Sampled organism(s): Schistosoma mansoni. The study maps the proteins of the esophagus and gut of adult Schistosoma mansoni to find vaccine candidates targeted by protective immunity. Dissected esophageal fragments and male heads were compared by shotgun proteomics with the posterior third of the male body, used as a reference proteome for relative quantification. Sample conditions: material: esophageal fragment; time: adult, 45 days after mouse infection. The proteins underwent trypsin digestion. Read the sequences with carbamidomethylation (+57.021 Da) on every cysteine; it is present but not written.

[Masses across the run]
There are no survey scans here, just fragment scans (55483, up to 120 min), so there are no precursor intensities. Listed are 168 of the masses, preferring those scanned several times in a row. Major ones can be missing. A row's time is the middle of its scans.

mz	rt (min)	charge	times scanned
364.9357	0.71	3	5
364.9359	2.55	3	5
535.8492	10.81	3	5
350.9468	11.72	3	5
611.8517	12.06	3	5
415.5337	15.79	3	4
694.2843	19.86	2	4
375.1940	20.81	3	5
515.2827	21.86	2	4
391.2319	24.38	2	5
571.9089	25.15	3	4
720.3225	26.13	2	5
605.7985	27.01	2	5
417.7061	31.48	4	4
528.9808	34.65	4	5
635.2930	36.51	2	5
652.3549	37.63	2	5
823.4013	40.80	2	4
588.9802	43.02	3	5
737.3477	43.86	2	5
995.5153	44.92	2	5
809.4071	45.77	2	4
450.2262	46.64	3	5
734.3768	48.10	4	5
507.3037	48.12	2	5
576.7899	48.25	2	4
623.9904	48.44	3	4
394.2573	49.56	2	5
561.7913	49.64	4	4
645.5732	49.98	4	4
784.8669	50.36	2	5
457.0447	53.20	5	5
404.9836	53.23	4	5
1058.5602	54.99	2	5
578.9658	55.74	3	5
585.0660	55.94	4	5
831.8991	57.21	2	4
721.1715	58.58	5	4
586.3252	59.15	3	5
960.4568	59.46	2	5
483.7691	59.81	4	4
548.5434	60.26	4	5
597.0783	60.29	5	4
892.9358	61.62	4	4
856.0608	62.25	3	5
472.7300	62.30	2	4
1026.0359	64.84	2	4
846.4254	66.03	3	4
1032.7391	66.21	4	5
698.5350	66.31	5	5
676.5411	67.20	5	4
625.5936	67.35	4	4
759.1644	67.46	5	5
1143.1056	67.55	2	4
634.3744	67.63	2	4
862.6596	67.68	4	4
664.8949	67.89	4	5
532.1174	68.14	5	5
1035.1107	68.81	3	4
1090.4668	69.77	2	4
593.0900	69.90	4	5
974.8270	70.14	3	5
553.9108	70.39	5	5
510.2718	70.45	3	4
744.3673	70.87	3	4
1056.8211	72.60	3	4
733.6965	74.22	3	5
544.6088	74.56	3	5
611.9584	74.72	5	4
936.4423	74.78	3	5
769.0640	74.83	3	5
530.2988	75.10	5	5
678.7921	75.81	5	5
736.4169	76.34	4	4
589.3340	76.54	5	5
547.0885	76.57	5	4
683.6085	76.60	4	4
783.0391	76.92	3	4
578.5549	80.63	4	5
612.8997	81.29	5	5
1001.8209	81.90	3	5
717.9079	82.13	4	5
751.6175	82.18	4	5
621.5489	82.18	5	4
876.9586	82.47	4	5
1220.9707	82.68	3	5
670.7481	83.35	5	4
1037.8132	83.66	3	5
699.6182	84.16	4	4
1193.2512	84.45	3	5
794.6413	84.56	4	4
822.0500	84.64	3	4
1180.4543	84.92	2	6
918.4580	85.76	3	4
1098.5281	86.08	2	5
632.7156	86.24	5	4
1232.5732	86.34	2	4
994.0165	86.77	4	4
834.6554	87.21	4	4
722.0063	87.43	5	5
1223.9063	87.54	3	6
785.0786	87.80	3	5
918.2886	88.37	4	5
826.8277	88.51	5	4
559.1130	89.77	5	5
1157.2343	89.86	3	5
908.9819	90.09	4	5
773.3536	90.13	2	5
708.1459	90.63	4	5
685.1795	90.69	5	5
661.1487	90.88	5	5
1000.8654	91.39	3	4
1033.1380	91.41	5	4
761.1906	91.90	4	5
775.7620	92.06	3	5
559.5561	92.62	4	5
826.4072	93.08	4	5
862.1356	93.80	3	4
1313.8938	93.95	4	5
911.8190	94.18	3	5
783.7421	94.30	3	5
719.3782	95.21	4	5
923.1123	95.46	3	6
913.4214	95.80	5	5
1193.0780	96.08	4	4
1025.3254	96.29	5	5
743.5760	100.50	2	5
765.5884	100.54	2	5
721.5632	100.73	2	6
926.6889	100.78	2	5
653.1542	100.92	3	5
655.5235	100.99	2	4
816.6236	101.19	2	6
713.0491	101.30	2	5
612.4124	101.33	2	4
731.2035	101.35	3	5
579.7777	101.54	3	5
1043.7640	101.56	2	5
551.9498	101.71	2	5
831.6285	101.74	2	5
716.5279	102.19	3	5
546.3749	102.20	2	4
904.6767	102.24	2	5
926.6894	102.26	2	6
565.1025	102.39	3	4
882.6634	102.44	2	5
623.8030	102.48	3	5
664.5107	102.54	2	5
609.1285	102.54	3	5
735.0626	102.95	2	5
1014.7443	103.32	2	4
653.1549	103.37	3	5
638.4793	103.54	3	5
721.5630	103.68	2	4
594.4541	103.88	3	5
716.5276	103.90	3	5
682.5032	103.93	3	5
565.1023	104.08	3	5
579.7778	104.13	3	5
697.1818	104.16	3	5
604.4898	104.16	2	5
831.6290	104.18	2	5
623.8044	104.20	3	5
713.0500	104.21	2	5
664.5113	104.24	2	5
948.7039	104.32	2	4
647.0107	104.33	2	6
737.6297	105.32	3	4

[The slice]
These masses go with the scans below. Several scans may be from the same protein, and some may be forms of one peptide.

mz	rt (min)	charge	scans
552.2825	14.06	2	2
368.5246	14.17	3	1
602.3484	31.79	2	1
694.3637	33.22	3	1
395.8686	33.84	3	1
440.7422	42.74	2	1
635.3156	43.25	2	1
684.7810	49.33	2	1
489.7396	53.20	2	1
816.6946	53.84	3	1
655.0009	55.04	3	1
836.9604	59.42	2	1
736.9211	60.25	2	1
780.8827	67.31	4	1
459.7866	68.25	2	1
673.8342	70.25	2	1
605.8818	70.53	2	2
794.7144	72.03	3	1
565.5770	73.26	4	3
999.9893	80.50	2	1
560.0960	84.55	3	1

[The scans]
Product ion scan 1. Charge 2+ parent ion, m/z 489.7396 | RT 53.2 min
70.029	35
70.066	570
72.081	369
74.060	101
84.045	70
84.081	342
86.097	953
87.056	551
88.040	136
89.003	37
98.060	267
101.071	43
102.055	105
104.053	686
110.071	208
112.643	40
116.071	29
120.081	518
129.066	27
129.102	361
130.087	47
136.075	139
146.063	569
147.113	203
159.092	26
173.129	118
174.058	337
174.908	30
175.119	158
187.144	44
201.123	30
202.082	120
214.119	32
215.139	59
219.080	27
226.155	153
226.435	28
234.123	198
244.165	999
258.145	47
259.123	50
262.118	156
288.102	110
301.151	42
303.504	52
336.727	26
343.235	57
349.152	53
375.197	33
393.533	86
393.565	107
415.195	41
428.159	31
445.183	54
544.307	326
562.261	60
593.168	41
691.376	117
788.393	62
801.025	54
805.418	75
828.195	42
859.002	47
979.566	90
Peaks accounted for: 70.066: immonium P, 72.081: immonium V, 84.081: immonium K-NH3, 87.056: immonium N, 104.053: immonium M, 120.081: immonium F, 129.102: y1-H2O, 130.087: y1-NH3, 146.063: a1, 147.113: y1, 174.058: b1, 202.082: internal-SN, 214.119: internal-NV, 226.155: y2-H2O, 234.123: internal-NF-CO, 244.165: y2, 262.118: internal-NF, 288.102: b2, 301.151: internal-SNV, 343.235: y3, 349.152: internal-NFS, 544.307: y5, 691.376: y6, 788.393: y7-NH3, 805.418: y7
Peptide call: (+42.01)-MNFSNVPK
Probability correct: 0.99
From: Vta1 domain-containing protein (G4VTT5)

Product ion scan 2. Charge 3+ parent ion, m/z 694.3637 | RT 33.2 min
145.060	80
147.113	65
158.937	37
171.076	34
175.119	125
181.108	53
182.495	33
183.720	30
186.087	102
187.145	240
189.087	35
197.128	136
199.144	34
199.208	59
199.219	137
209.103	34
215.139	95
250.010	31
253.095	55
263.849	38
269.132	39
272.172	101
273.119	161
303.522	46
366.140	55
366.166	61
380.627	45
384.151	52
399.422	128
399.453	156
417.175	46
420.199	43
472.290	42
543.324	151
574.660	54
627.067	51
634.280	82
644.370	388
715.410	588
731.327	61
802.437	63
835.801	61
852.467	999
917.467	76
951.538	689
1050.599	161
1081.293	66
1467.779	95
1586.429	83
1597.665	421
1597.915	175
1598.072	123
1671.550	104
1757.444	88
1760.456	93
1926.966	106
Peaks accounted for: 145.060: internal-SG, 171.076: internal-TS-H2O, 175.119: y1, 181.108: internal-HA-CO, 186.087: internal-GQ, 187.145: a2, 189.087: internal-TS, 197.128: b2-H2O, 199.144: internal-VV, 209.103: internal-HA, 215.139: b2, 272.172: y2, 273.119: internal-SGQ, 472.290: y4, 543.324: y5, 644.370: y6, 715.410: y7, 852.467: y8, 951.538: y9, 1050.599: y10
Peptide call: ITSGQQSGSGQVVHATASLPR
Probability correct: 0.99
From: Protein phosphatase 1 regulatory inhibitor subunit 16a, putative (A0A3Q0KGC6)

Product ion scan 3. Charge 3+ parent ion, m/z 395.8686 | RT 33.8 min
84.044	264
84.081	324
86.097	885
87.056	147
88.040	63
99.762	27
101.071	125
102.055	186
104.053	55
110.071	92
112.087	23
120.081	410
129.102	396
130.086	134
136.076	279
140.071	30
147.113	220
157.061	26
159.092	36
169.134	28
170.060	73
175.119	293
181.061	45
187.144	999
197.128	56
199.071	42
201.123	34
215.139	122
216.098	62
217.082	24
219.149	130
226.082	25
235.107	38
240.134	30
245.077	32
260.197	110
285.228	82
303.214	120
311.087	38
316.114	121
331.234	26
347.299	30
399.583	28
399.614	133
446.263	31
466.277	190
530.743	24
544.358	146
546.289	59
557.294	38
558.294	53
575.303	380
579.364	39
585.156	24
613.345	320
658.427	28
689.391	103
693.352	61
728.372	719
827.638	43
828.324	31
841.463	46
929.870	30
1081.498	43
Peaks accounted for: 84.044: immonium E-H2O, 84.081: immonium K-NH3, 86.097: immonium L/I, 87.056: a1, 88.040: immonium D, 102.055: immonium E, 112.087: immonium R-NH3, 120.081: immonium F, 136.076: immonium Y, 175.119: y1, 216.098: a2, 226.082: b2-H2O, 303.214: y2, 466.277: y3, 613.345: y4, 728.372: y5, 841.463: y6
Peptide call: NETIDFYKR
Probability correct: 0.95
From: Glyoxalase domain-containing protein 4 (A0A3Q0KBH1)

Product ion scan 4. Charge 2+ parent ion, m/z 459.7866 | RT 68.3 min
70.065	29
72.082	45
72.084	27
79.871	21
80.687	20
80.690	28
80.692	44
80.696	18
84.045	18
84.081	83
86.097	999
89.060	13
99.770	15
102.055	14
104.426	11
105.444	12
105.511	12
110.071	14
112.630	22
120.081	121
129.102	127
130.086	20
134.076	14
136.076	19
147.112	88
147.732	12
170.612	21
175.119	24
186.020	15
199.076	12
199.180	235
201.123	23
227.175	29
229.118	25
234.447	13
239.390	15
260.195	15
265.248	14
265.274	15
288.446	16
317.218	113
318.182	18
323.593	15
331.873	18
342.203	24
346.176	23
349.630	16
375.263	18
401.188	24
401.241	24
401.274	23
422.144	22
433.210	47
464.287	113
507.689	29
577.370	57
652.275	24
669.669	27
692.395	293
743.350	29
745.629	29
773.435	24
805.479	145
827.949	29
Peaks accounted for: 84.081: immonium K-NH3, 86.097: immonium L/I, 120.081: immonium F, 129.102: y1-H2O, 130.086: y1-NH3, 147.112: y1, 199.180: a2, 201.123: internal-LD-CO, 227.175: b2, 229.118: internal-LD, 260.195: y2, 317.218: y3, 318.182: internal-LFG, 342.203: b3, 433.210: internal-DLFG, 464.287: y4, 577.370: y5, 692.395: y6, 805.479: y7
Peptide call: LLDLFGLK
Probability correct: 0.99
From: Serine hydroxymethyltransferase (G4V7S8)

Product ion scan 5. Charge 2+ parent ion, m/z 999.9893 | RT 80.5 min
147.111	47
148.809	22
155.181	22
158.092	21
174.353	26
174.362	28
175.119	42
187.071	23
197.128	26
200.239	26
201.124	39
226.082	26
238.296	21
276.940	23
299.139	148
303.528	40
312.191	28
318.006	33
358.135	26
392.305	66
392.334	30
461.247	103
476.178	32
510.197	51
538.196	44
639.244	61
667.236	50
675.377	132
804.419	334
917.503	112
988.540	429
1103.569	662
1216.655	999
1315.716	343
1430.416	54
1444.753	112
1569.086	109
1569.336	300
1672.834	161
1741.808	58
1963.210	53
Peaks accounted for: 158.092: y1-NH3, 175.119: y1, 187.071: internal-DA, 299.139: a2, 358.135: internal-GGNE, 461.247: y4, 538.196: b5-NH3, 667.236: b6-NH3, 675.377: y6, 804.419: y7, 917.503: y8, 988.540: y9, 1103.569: y10, 1216.655: y11, 1315.716: y12, 1444.753: y13, 1672.834: y16
Peptide call: YYGGNEVIDAIETLAQSR
Probability correct: 0.99
From: Serine hydroxymethyltransferase (G4V7S8)

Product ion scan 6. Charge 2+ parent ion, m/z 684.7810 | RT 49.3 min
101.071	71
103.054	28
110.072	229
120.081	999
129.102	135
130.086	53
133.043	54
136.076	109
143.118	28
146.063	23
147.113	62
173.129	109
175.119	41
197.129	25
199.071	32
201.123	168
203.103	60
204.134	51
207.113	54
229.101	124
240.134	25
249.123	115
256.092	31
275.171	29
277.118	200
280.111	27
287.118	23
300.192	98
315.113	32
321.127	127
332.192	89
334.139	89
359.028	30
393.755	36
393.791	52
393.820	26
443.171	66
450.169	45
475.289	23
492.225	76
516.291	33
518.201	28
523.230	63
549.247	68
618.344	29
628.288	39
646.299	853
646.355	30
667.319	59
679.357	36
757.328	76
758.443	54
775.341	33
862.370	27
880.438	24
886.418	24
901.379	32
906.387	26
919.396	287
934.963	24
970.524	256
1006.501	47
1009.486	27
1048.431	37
Peaks accounted for: 120.081: immonium F, 129.102: y1-H2O, 130.086: y1-NH3, 133.043: immonium C(cam), 146.063: a1, 147.113: y1, 204.134: y2, 249.123: internal-FE-CO, 275.171: y3, 277.118: internal-FE, 315.113: internal-PGC, 321.127: b2, 332.192: y4, 334.139: internal-FEG, 443.171: internal-PGCGA, 450.169: b3, 492.225: y5, 549.247: y6, 646.299: y7, 757.328: y8-H2O, 775.341: y8, 862.370: y9, 901.379: y10-H2O, 919.396: y10, 1048.431: y11
Peptide call: (+42.01)-MFEGSEPGCGAGK
Probability correct: 0.99
From: ATPase inhibitor-like protein trans-spliced (Q26549)

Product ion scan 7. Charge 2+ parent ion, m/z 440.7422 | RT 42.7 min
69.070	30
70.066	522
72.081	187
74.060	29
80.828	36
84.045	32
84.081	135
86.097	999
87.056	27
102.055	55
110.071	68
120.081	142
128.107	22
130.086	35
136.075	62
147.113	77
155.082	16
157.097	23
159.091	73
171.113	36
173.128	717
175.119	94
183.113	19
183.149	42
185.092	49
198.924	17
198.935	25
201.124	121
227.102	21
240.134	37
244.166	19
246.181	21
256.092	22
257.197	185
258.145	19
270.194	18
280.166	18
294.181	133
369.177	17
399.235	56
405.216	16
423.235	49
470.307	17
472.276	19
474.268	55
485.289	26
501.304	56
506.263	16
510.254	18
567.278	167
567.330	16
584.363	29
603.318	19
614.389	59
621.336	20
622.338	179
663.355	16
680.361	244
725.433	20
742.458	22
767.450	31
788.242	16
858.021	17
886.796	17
Peaks accounted for: 84.045: immonium E-H2O, 84.081: immonium K-NH3, 86.097: immonium L/I, 102.055: immonium E, 120.081: immonium F, 130.086: y1-NH3, 147.113: y1, 171.113: internal-LG, 173.128: a2, 183.113: b2-H2O, 201.124: b2, 240.134: internal-LGS-H2O, 258.145: internal-LGS, 294.181: y2, 405.216: y3-H2O, 510.254: y4, 567.278: y5, 680.361: y6
Peptide call: SILGSEFK
Probability correct: 0.98
From: GPI transamidase component PIG-T (A0A5K4F8T3)

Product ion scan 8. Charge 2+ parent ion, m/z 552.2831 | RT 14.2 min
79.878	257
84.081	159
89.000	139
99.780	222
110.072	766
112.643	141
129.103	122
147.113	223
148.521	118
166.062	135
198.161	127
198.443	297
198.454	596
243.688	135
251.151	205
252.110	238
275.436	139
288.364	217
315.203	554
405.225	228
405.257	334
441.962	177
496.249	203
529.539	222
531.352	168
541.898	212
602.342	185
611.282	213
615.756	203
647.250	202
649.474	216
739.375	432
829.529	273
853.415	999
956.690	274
Peaks accounted for: 84.081: immonium K-NH3, 110.072: immonium H, 251.151: b2, 496.249: y4, 611.282: y5, 739.375: y6, 853.415: y7
Peptide call: IHNKDAYSR
Probability correct: 0.99
From: Glyoxalase domain-containing protein 4 (A0A3Q0KBH1)

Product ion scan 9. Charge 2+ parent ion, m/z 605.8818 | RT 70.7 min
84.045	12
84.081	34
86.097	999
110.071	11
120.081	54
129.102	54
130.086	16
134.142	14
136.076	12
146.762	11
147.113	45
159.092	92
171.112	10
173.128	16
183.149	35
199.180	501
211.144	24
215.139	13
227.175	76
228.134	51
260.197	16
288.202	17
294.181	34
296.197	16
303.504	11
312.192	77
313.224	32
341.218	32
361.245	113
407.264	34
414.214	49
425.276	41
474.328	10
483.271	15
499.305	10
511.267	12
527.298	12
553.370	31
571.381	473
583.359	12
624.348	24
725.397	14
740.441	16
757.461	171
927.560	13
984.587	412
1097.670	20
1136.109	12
Peaks accounted for: 84.081: immonium K-NH3, 86.097: immonium L/I, 129.102: y1-H2O, 130.086: y1-NH3, 147.113: y1, 159.092: immonium W, 171.112: internal-IG, 183.149: internal-PI-CO, 199.180: a2, 211.144: internal-PI, 215.139: internal-IT, 227.175: b2, 228.134: internal-IGG, 260.197: y2, 294.181: internal-PIT-H2O, 312.192: internal-PIT, 313.224: a4, 341.218: b4, 361.245: y3, 414.214: internal-GGLW, 425.276: internal-PITL, 474.328: y4, 553.370: y5-H2O, 571.381: y5, 740.441: y6-NH3, 757.461: y6, 927.560: y8, 984.587: y9, 1097.670: y10
Peptide call: IIGGLWPITLK
Probability correct: 0.99
From: Glyoxalase domain-containing protein 4 (A0A3Q0KBH1)

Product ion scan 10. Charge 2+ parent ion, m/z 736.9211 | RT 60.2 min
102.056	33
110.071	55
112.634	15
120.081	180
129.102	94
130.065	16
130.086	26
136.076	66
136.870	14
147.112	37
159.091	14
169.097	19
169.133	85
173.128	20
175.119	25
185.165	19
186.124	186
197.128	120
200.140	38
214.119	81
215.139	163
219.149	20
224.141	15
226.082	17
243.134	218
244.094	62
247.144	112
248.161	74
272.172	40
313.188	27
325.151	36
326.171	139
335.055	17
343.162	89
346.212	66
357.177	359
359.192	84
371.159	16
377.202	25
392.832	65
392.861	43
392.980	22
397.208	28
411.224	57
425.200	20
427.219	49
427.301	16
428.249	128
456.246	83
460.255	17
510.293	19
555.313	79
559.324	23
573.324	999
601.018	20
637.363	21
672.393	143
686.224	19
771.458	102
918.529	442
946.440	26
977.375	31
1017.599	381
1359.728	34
Peaks accounted for: 102.056: immonium E, 120.081: immonium F, 129.102: y1-H2O, 130.086: y1-NH3, 147.112: y1, 169.133: internal-VP-CO, 186.124: internal-NV-CO, 197.128: internal-VP, 214.119: internal-NV, 215.139: a2, 219.149: internal-VF-CO, 226.082: internal-EN-H2O, 243.134: b2, 244.094: internal-EN, 247.144: internal-VF, 248.161: y2, 313.188: internal-NVV, 325.151: internal-ENV-H2O, 326.171: internal-PVE, 343.162: internal-ENV, 346.212: internal-VVF, 357.177: b3, 359.192: y3-H2O, 377.202: y3, 427.219: internal-PVET, 428.249: a4, 456.246: b4, 460.255: internal-NVVF, 555.313: b5, 573.324: y5, 672.393: y6, 771.458: y7, 918.529: y8, 1017.599: y9
Peptide call: LENVVFVVPVETK
Probability correct: 0.99
From: Xaa-Pro aminopeptidase (A0A5K4FE76)

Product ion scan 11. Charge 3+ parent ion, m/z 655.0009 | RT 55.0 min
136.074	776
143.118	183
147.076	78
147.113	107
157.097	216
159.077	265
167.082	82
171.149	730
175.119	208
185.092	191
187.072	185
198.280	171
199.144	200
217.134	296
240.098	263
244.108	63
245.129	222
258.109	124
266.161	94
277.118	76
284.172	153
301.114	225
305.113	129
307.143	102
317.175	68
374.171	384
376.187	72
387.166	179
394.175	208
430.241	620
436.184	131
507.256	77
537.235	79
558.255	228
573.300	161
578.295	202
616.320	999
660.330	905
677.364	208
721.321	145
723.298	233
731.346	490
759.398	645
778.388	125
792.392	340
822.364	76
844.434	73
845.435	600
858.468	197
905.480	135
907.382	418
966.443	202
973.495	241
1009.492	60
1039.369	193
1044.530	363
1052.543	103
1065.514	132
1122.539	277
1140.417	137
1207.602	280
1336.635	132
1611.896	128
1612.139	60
Peaks accounted for: 136.074: immonium Y, 147.113: y1, 171.149: a2, 199.144: b2, 266.161: y2-H2O, 284.172: y2, 374.171: internal-PFE, 537.235: internal-PFEY, 558.255: internal-PSPFE, 573.300: y5, 660.330: y6, 721.321: internal-PSPFEY, 723.298: internal-PFEYAD, 759.398: y7, 858.468: y8, 973.495: y9, 1044.530: y10, 1207.602: y11, 1336.635: y12
Peptide call: VVPSPFEYADVVSSTTHK
Probability correct: 0.99
From: Serine hydroxymethyltransferase (G4V7S8)
Likely interfering peptide: DAGGYIDWPTGR [z=2] - 175.119: y1, 187.072: b2, 301.114: b4, 430.241: y4, 616.320: y5, 731.346: y6, 844.434: y7

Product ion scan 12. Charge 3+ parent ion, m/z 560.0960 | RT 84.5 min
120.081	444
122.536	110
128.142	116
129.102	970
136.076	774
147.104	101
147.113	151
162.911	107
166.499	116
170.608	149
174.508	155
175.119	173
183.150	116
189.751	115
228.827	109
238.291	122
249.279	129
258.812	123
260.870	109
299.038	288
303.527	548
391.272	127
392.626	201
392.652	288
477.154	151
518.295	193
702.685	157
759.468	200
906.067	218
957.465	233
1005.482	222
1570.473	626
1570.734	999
Peaks accounted for: -
Peptide call: no reliable match

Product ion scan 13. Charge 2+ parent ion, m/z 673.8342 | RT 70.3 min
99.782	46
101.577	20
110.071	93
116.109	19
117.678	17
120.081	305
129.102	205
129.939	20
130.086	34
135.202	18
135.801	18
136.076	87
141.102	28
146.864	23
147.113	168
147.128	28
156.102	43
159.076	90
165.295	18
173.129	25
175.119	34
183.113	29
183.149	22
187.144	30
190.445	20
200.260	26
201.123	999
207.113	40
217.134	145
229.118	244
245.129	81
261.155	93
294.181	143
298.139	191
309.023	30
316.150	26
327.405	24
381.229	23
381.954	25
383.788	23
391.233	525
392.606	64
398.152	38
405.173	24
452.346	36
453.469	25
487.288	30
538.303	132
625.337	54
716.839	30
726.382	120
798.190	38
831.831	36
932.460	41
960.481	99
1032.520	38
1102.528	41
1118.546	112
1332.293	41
Peaks accounted for: 120.081: immonium F, 129.102: y1-H2O, 130.086: y1-NH3, 147.113: y1, 159.076: internal-SA, 201.123: a2, 217.134: internal-FP-CO, 229.118: b2, 245.129: internal-FP, 294.181: y2, 298.139: b3-H2O, 316.150: b3, 391.233: y3, 538.303: y4, 625.337: y5, 726.382: y6, 960.481: y8, 1118.546: y10
Peptide call: DLSASFTSFPFK
Probability correct: 0.99
From: GPI transamidase component PIG-T (A0A5K4F8T3)

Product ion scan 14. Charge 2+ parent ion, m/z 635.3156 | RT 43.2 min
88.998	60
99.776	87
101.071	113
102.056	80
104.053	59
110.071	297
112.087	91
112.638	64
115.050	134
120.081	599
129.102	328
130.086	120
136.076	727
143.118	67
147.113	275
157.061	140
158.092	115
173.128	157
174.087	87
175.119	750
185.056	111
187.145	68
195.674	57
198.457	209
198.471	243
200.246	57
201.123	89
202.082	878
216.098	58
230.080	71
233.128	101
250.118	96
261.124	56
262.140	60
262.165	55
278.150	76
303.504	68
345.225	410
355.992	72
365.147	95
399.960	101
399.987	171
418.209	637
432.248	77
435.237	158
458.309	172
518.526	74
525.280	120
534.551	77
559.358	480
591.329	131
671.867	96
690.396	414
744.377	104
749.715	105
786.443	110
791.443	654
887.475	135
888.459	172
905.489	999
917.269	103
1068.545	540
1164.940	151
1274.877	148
Peaks accounted for: 104.053: immonium M, 112.087: immonium R-NH3, 136.076: immonium Y, 158.092: y1-NH3, 174.087: a2, 175.119: y1, 185.056: b2-NH3, 202.082: b2, 216.098: internal-NT, 345.225: y3, 365.147: b3, 458.309: y4, 559.358: y5, 690.396: y6, 791.443: y7, 887.475: y8-H2O, 888.459: y8-NH3, 905.489: y8, 1068.545: y9
Peptide call: SNYNTMTIGIR
Probability correct: 0.99
From: GPI transamidase component PIG-T (A0A5K4F8T3)

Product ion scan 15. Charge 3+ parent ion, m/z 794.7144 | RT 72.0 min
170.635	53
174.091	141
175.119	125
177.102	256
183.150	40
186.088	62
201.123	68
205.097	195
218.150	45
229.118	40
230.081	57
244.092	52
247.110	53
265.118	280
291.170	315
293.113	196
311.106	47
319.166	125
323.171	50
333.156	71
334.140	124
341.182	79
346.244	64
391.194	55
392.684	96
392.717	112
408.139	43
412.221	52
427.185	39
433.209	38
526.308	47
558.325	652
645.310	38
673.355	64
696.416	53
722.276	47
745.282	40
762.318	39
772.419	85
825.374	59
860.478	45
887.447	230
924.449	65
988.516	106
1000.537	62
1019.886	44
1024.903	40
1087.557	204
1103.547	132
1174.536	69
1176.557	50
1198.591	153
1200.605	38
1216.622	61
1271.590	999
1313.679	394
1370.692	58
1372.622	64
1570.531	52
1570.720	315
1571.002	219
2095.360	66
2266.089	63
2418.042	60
Peaks accounted for: 201.123: y2-NH3, 218.150: y2, 265.118: a2, 293.113: b2, 333.156: internal-ANF, 341.182: internal-PDK, 346.244: y3, 408.139: b3, 412.221: internal-PDKA, 427.185: internal-DVDP, 558.325: y5, 673.355: y6, 722.276: b5, 772.419: y7, 887.447: y8, 1000.537: y9, 1087.557: y10, 1198.591: y11-NH3
Peptide call: YEDQWANFIQSLDVDPDKAK
Probability correct: 0.99
From: Formin-like (A0A3Q0KNX0)
Likely interfering peptide: GFEVLYM(+15.99)VDPIDEYAVTHLR [z=3] - 175.119: y1, 205.097: b2, 334.140: b3, 433.209: b4, 526.308: y4, 696.416: y6, 988.516: y8, 1103.547: y9, 1313.679: y11

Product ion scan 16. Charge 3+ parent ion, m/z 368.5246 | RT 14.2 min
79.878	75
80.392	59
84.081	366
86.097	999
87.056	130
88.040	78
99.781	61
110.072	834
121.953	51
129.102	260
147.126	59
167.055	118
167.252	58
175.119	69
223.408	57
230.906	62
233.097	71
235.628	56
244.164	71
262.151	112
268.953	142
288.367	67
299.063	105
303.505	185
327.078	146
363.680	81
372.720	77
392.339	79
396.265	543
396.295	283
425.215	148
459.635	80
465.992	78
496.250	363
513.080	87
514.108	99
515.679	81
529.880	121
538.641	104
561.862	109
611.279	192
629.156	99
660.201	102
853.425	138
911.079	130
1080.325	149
Same neutral mass as scan 8, at another charge and at about the same time. Shared peaks include that scan's y4, y5 and y7.
Peaks accounted for: 84.081: immonium K-NH3, 86.097: immonium L/I, 87.056: immonium N, 88.040: immonium D, 110.072: immonium H, 175.119: y1, 262.151: y2, 425.215: y3, 496.250: y4, 611.279: y5, 853.425: y7
Peptide call: IHNKDAYSR
Probability correct: 0.99
From: Glyoxalase domain-containing protein 4 (A0A3Q0KBH1)

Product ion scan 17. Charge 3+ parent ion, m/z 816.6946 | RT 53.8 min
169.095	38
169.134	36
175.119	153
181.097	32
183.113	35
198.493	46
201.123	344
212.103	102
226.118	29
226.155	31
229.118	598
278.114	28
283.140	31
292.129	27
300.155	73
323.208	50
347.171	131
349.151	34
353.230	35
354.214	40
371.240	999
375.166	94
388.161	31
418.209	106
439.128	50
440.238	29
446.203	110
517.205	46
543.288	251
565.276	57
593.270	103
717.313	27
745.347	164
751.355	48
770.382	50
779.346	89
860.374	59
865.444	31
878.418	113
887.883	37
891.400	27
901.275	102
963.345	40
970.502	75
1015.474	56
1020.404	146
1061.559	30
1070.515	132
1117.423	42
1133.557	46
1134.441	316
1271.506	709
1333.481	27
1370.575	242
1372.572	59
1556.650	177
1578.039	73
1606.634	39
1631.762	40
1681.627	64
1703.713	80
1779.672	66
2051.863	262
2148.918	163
Peaks accounted for: 169.095: internal-AP, 175.119: y1, 201.123: a2, 212.103: internal-PGG, 226.118: internal-APG, 229.118: b2, 278.114: internal-GGY, 283.140: internal-APGG, 292.129: internal-GYA, 300.155: b3, 349.151: internal-GGYA, 353.230: y3-H2O, 354.214: y3-NH3, 371.240: y3, 375.166: internal-PGGY, 446.203: internal-PGGYA, 543.288: y5, 593.270: internal-PGGYAF, 745.347: b8, 860.374: y8, 887.883: y15++, 1020.404: y9, 1117.423: y10-NH3, 1134.441: y10, 1271.506: y11, 1370.575: y12, 1556.650: y13, 1703.713: b15, 2051.863: y18, 2148.918: y19
Peptide call: VEAPGGYAFWVHNCDSDGDPVR
Probability correct: 0.99
From: Glyoxalase domain-containing protein 4 (A0A3Q0KBH1)

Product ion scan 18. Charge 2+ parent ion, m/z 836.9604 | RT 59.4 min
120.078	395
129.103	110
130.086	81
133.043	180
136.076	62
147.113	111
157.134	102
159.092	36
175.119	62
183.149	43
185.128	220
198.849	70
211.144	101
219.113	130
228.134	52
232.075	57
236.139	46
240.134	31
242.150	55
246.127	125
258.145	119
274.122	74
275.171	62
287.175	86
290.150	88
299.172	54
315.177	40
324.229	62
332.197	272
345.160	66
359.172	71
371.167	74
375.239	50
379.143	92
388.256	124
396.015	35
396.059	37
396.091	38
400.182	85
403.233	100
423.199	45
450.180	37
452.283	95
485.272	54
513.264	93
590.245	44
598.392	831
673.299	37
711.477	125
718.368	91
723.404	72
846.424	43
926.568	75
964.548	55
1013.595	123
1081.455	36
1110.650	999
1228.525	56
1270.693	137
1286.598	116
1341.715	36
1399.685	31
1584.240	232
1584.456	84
Peaks accounted for: 120.078: immonium F, 129.103: y1-H2O, 130.086: y1-NH3, 133.043: immonium C(cam), 147.113: y1, 157.134: a2, 183.149: internal-LP-CO, 185.128: b2, 211.144: internal-LP, 219.113: internal-AF, 232.075: internal-AC, 242.150: internal-QL, 258.145: y2-NH3, 275.171: y2, 290.150: internal-AFA, 324.229: internal-LPI, 332.197: b3, 375.239: a4, 379.143: internal-FAC, 388.256: y3, 400.182: internal-PSSQ, 403.233: b4, 450.180: internal-AFAC, 452.283: internal-QLPI, 513.264: internal-PSSQL, 598.392: y5, 711.477: y6, 926.568: y8, 1013.595: y9, 1110.650: y10, 1270.693: y11, 1341.715: y12
Peptide call: IAFACPSSQLPILQK
Probability correct: 0.99
From: Glyoxalase domain-containing protein 4 (A0A3Q0KBH1)

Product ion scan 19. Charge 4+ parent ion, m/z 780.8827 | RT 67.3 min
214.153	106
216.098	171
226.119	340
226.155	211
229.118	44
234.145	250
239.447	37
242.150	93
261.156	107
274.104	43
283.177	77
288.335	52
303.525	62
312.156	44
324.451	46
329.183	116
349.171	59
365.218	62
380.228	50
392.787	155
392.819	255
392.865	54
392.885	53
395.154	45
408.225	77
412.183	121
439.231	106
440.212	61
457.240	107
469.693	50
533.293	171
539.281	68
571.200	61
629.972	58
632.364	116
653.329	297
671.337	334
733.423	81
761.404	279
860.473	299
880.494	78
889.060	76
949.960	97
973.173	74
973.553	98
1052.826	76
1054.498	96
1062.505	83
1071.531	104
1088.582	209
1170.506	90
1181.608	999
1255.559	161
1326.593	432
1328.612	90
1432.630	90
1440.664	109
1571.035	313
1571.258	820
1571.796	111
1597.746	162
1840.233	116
Peaks accounted for: 214.153: a2, 242.150: b2, 261.156: y2, 274.104: internal-ADS, 312.156: b3-NH3, 329.183: b3, 408.225: y3, 412.183: internal-DPQA, 439.231: b4-H2O, 440.212: b4-NH3, 457.240: b4, 539.281: b5-NH3, 653.329: b6-H2O, 671.337: b6, 1255.559: y10, 1326.593: y11, 1597.746: y14
Peptide call: QLSQVDPQADSLLQSAIASDKSDEWFNK
Probability correct: 0.90
From: Glyoxalase domain-containing protein 4 (A0A3Q0KBH1)

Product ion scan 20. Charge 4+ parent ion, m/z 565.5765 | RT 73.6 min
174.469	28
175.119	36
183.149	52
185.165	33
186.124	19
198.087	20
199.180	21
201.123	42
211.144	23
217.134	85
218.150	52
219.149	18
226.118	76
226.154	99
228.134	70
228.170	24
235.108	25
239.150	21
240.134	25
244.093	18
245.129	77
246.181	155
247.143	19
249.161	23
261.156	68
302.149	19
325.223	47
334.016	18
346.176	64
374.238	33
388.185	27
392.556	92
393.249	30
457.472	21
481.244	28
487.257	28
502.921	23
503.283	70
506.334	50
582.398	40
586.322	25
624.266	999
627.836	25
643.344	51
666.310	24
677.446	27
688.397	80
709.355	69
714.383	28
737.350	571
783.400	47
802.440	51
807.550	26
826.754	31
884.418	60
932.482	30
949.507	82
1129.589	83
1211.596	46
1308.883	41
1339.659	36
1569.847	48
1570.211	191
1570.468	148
Peaks accounted for: -
Peptide call: unassigned

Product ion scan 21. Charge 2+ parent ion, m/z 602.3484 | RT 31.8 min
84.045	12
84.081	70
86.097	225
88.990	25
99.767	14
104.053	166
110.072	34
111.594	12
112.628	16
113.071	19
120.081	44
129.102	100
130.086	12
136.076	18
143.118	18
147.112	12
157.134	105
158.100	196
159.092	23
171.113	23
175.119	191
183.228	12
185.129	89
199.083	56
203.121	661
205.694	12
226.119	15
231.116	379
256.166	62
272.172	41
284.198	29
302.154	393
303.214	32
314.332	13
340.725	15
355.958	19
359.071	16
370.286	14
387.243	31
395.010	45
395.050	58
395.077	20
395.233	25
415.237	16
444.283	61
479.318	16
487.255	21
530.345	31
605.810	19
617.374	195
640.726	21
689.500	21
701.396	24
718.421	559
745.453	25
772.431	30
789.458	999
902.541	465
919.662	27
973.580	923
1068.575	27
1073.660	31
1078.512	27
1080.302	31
Peaks accounted for: 84.081: immonium K-NH3, 86.097: immonium L/I, 104.053: immonium M, 143.118: internal-VA-CO, 157.134: internal-AL-CO, 171.113: internal-VA, 175.119: y1, 185.129: internal-AL, 203.121: a2, 231.116: b2, 256.166: internal-ALA, 284.198: internal-VAL, 302.154: b3, 303.214: y2, 387.243: a4, 395.233: y7++, 415.237: b4, 530.345: y4, 617.374: y5, 701.396: y6-NH3, 718.421: y6, 772.431: y7-NH3, 789.458: y7, 902.541: y8, 973.580: y9
Peptide call: MVALATSNLKR
Probability correct: 0.99
From: Glyoxalase domain-containing protein 4 (A0A3Q0KBH1)

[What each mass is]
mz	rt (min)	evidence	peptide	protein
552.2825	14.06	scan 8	IHNKDAYSR	Glyoxalase domain-containing protein 4 (A0A3Q0KBH1)
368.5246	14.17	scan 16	IHNKDAYSR	Glyoxalase domain-containing protein 4 (A0A3Q0KBH1)
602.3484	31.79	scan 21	MVALATSNLKR	Glyoxalase domain-containing protein 4 (A0A3Q0KBH1)
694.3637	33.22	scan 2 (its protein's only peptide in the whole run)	ITSGQQSGSGQVVHATASLPR	Protein phosphatase 1 regulatory inhibitor subunit 16a, putative (A0A3Q0KGC6) (rests on one peptide)
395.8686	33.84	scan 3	NETIDFYKR	Glyoxalase domain-containing protein 4 (A0A3Q0KBH1)
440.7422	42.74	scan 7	SILGSEFK	GPI transamidase component PIG-T (A0A5K4F8T3)
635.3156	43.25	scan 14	SNYNTMTIGIR	GPI transamidase component PIG-T (A0A5K4F8T3)
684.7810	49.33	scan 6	(+42.01)-MFEGSEPGCGAGK	ATPase inhibitor-like protein trans-spliced (Q26549)
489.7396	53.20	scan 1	(+42.01)-MNFSNVPK	Vta1 domain-containing protein (G4VTT5)
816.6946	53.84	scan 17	VEAPGGYAFWVHNCDSDGDPVR	Glyoxalase domain-containing protein 4 (A0A3Q0KBH1)
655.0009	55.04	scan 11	VVPSPFEYADVVSSTTHK	Serine hydroxymethyltransferase (G4V7S8)
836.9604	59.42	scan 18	IAFACPSSQLPILQK	Glyoxalase domain-containing protein 4 (A0A3Q0KBH1)
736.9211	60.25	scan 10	LENVVFVVPVETK	Xaa-Pro aminopeptidase (A0A5K4FE76)
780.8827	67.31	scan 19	QLSQVDPQADSLLQSAIASDKSDEWFNK	Glyoxalase domain-containing protein 4 (A0A3Q0KBH1)
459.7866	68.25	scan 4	LLDLFGLK	Serine hydroxymethyltransferase (G4V7S8)
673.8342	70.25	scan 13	DLSASFTSFPFK	GPI transamidase component PIG-T (A0A5K4F8T3)
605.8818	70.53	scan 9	IIGGLWPITLK	Glyoxalase domain-containing protein 4 (A0A3Q0KBH1)
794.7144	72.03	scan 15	YEDQWANFIQSLDVDPDKAK	Formin-like (A0A3Q0KNX0)
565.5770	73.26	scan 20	unknown	-
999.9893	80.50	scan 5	YYGGNEVIDAIETLAQSR	Serine hydroxymethyltransferase (G4V7S8)
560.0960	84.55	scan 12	unknown	-

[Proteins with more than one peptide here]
- Scans 3, 8, 9, 16, 17, 18, 19 and 21: 7 peptides of Glyoxalase domain-containing protein 4 (A0A3Q0KBH1). These scans cover residues 17-25, 91-110, 117-149, 199-213 and 260-287 of its 294 residues.
- Scans 4, 5 and 11: 3 peptides of Serine hydroxymethyltransferase (G4V7S8). These scans cover residues 89-114 and 254-271 of its 504 residues.
- Scans 7, 13 and 14: 3 peptides of GPI transamidase component PIG-T (A0A5K4F8T3). These scans cover residues 209-219, 259-266 and 311-322 of its 600 residues.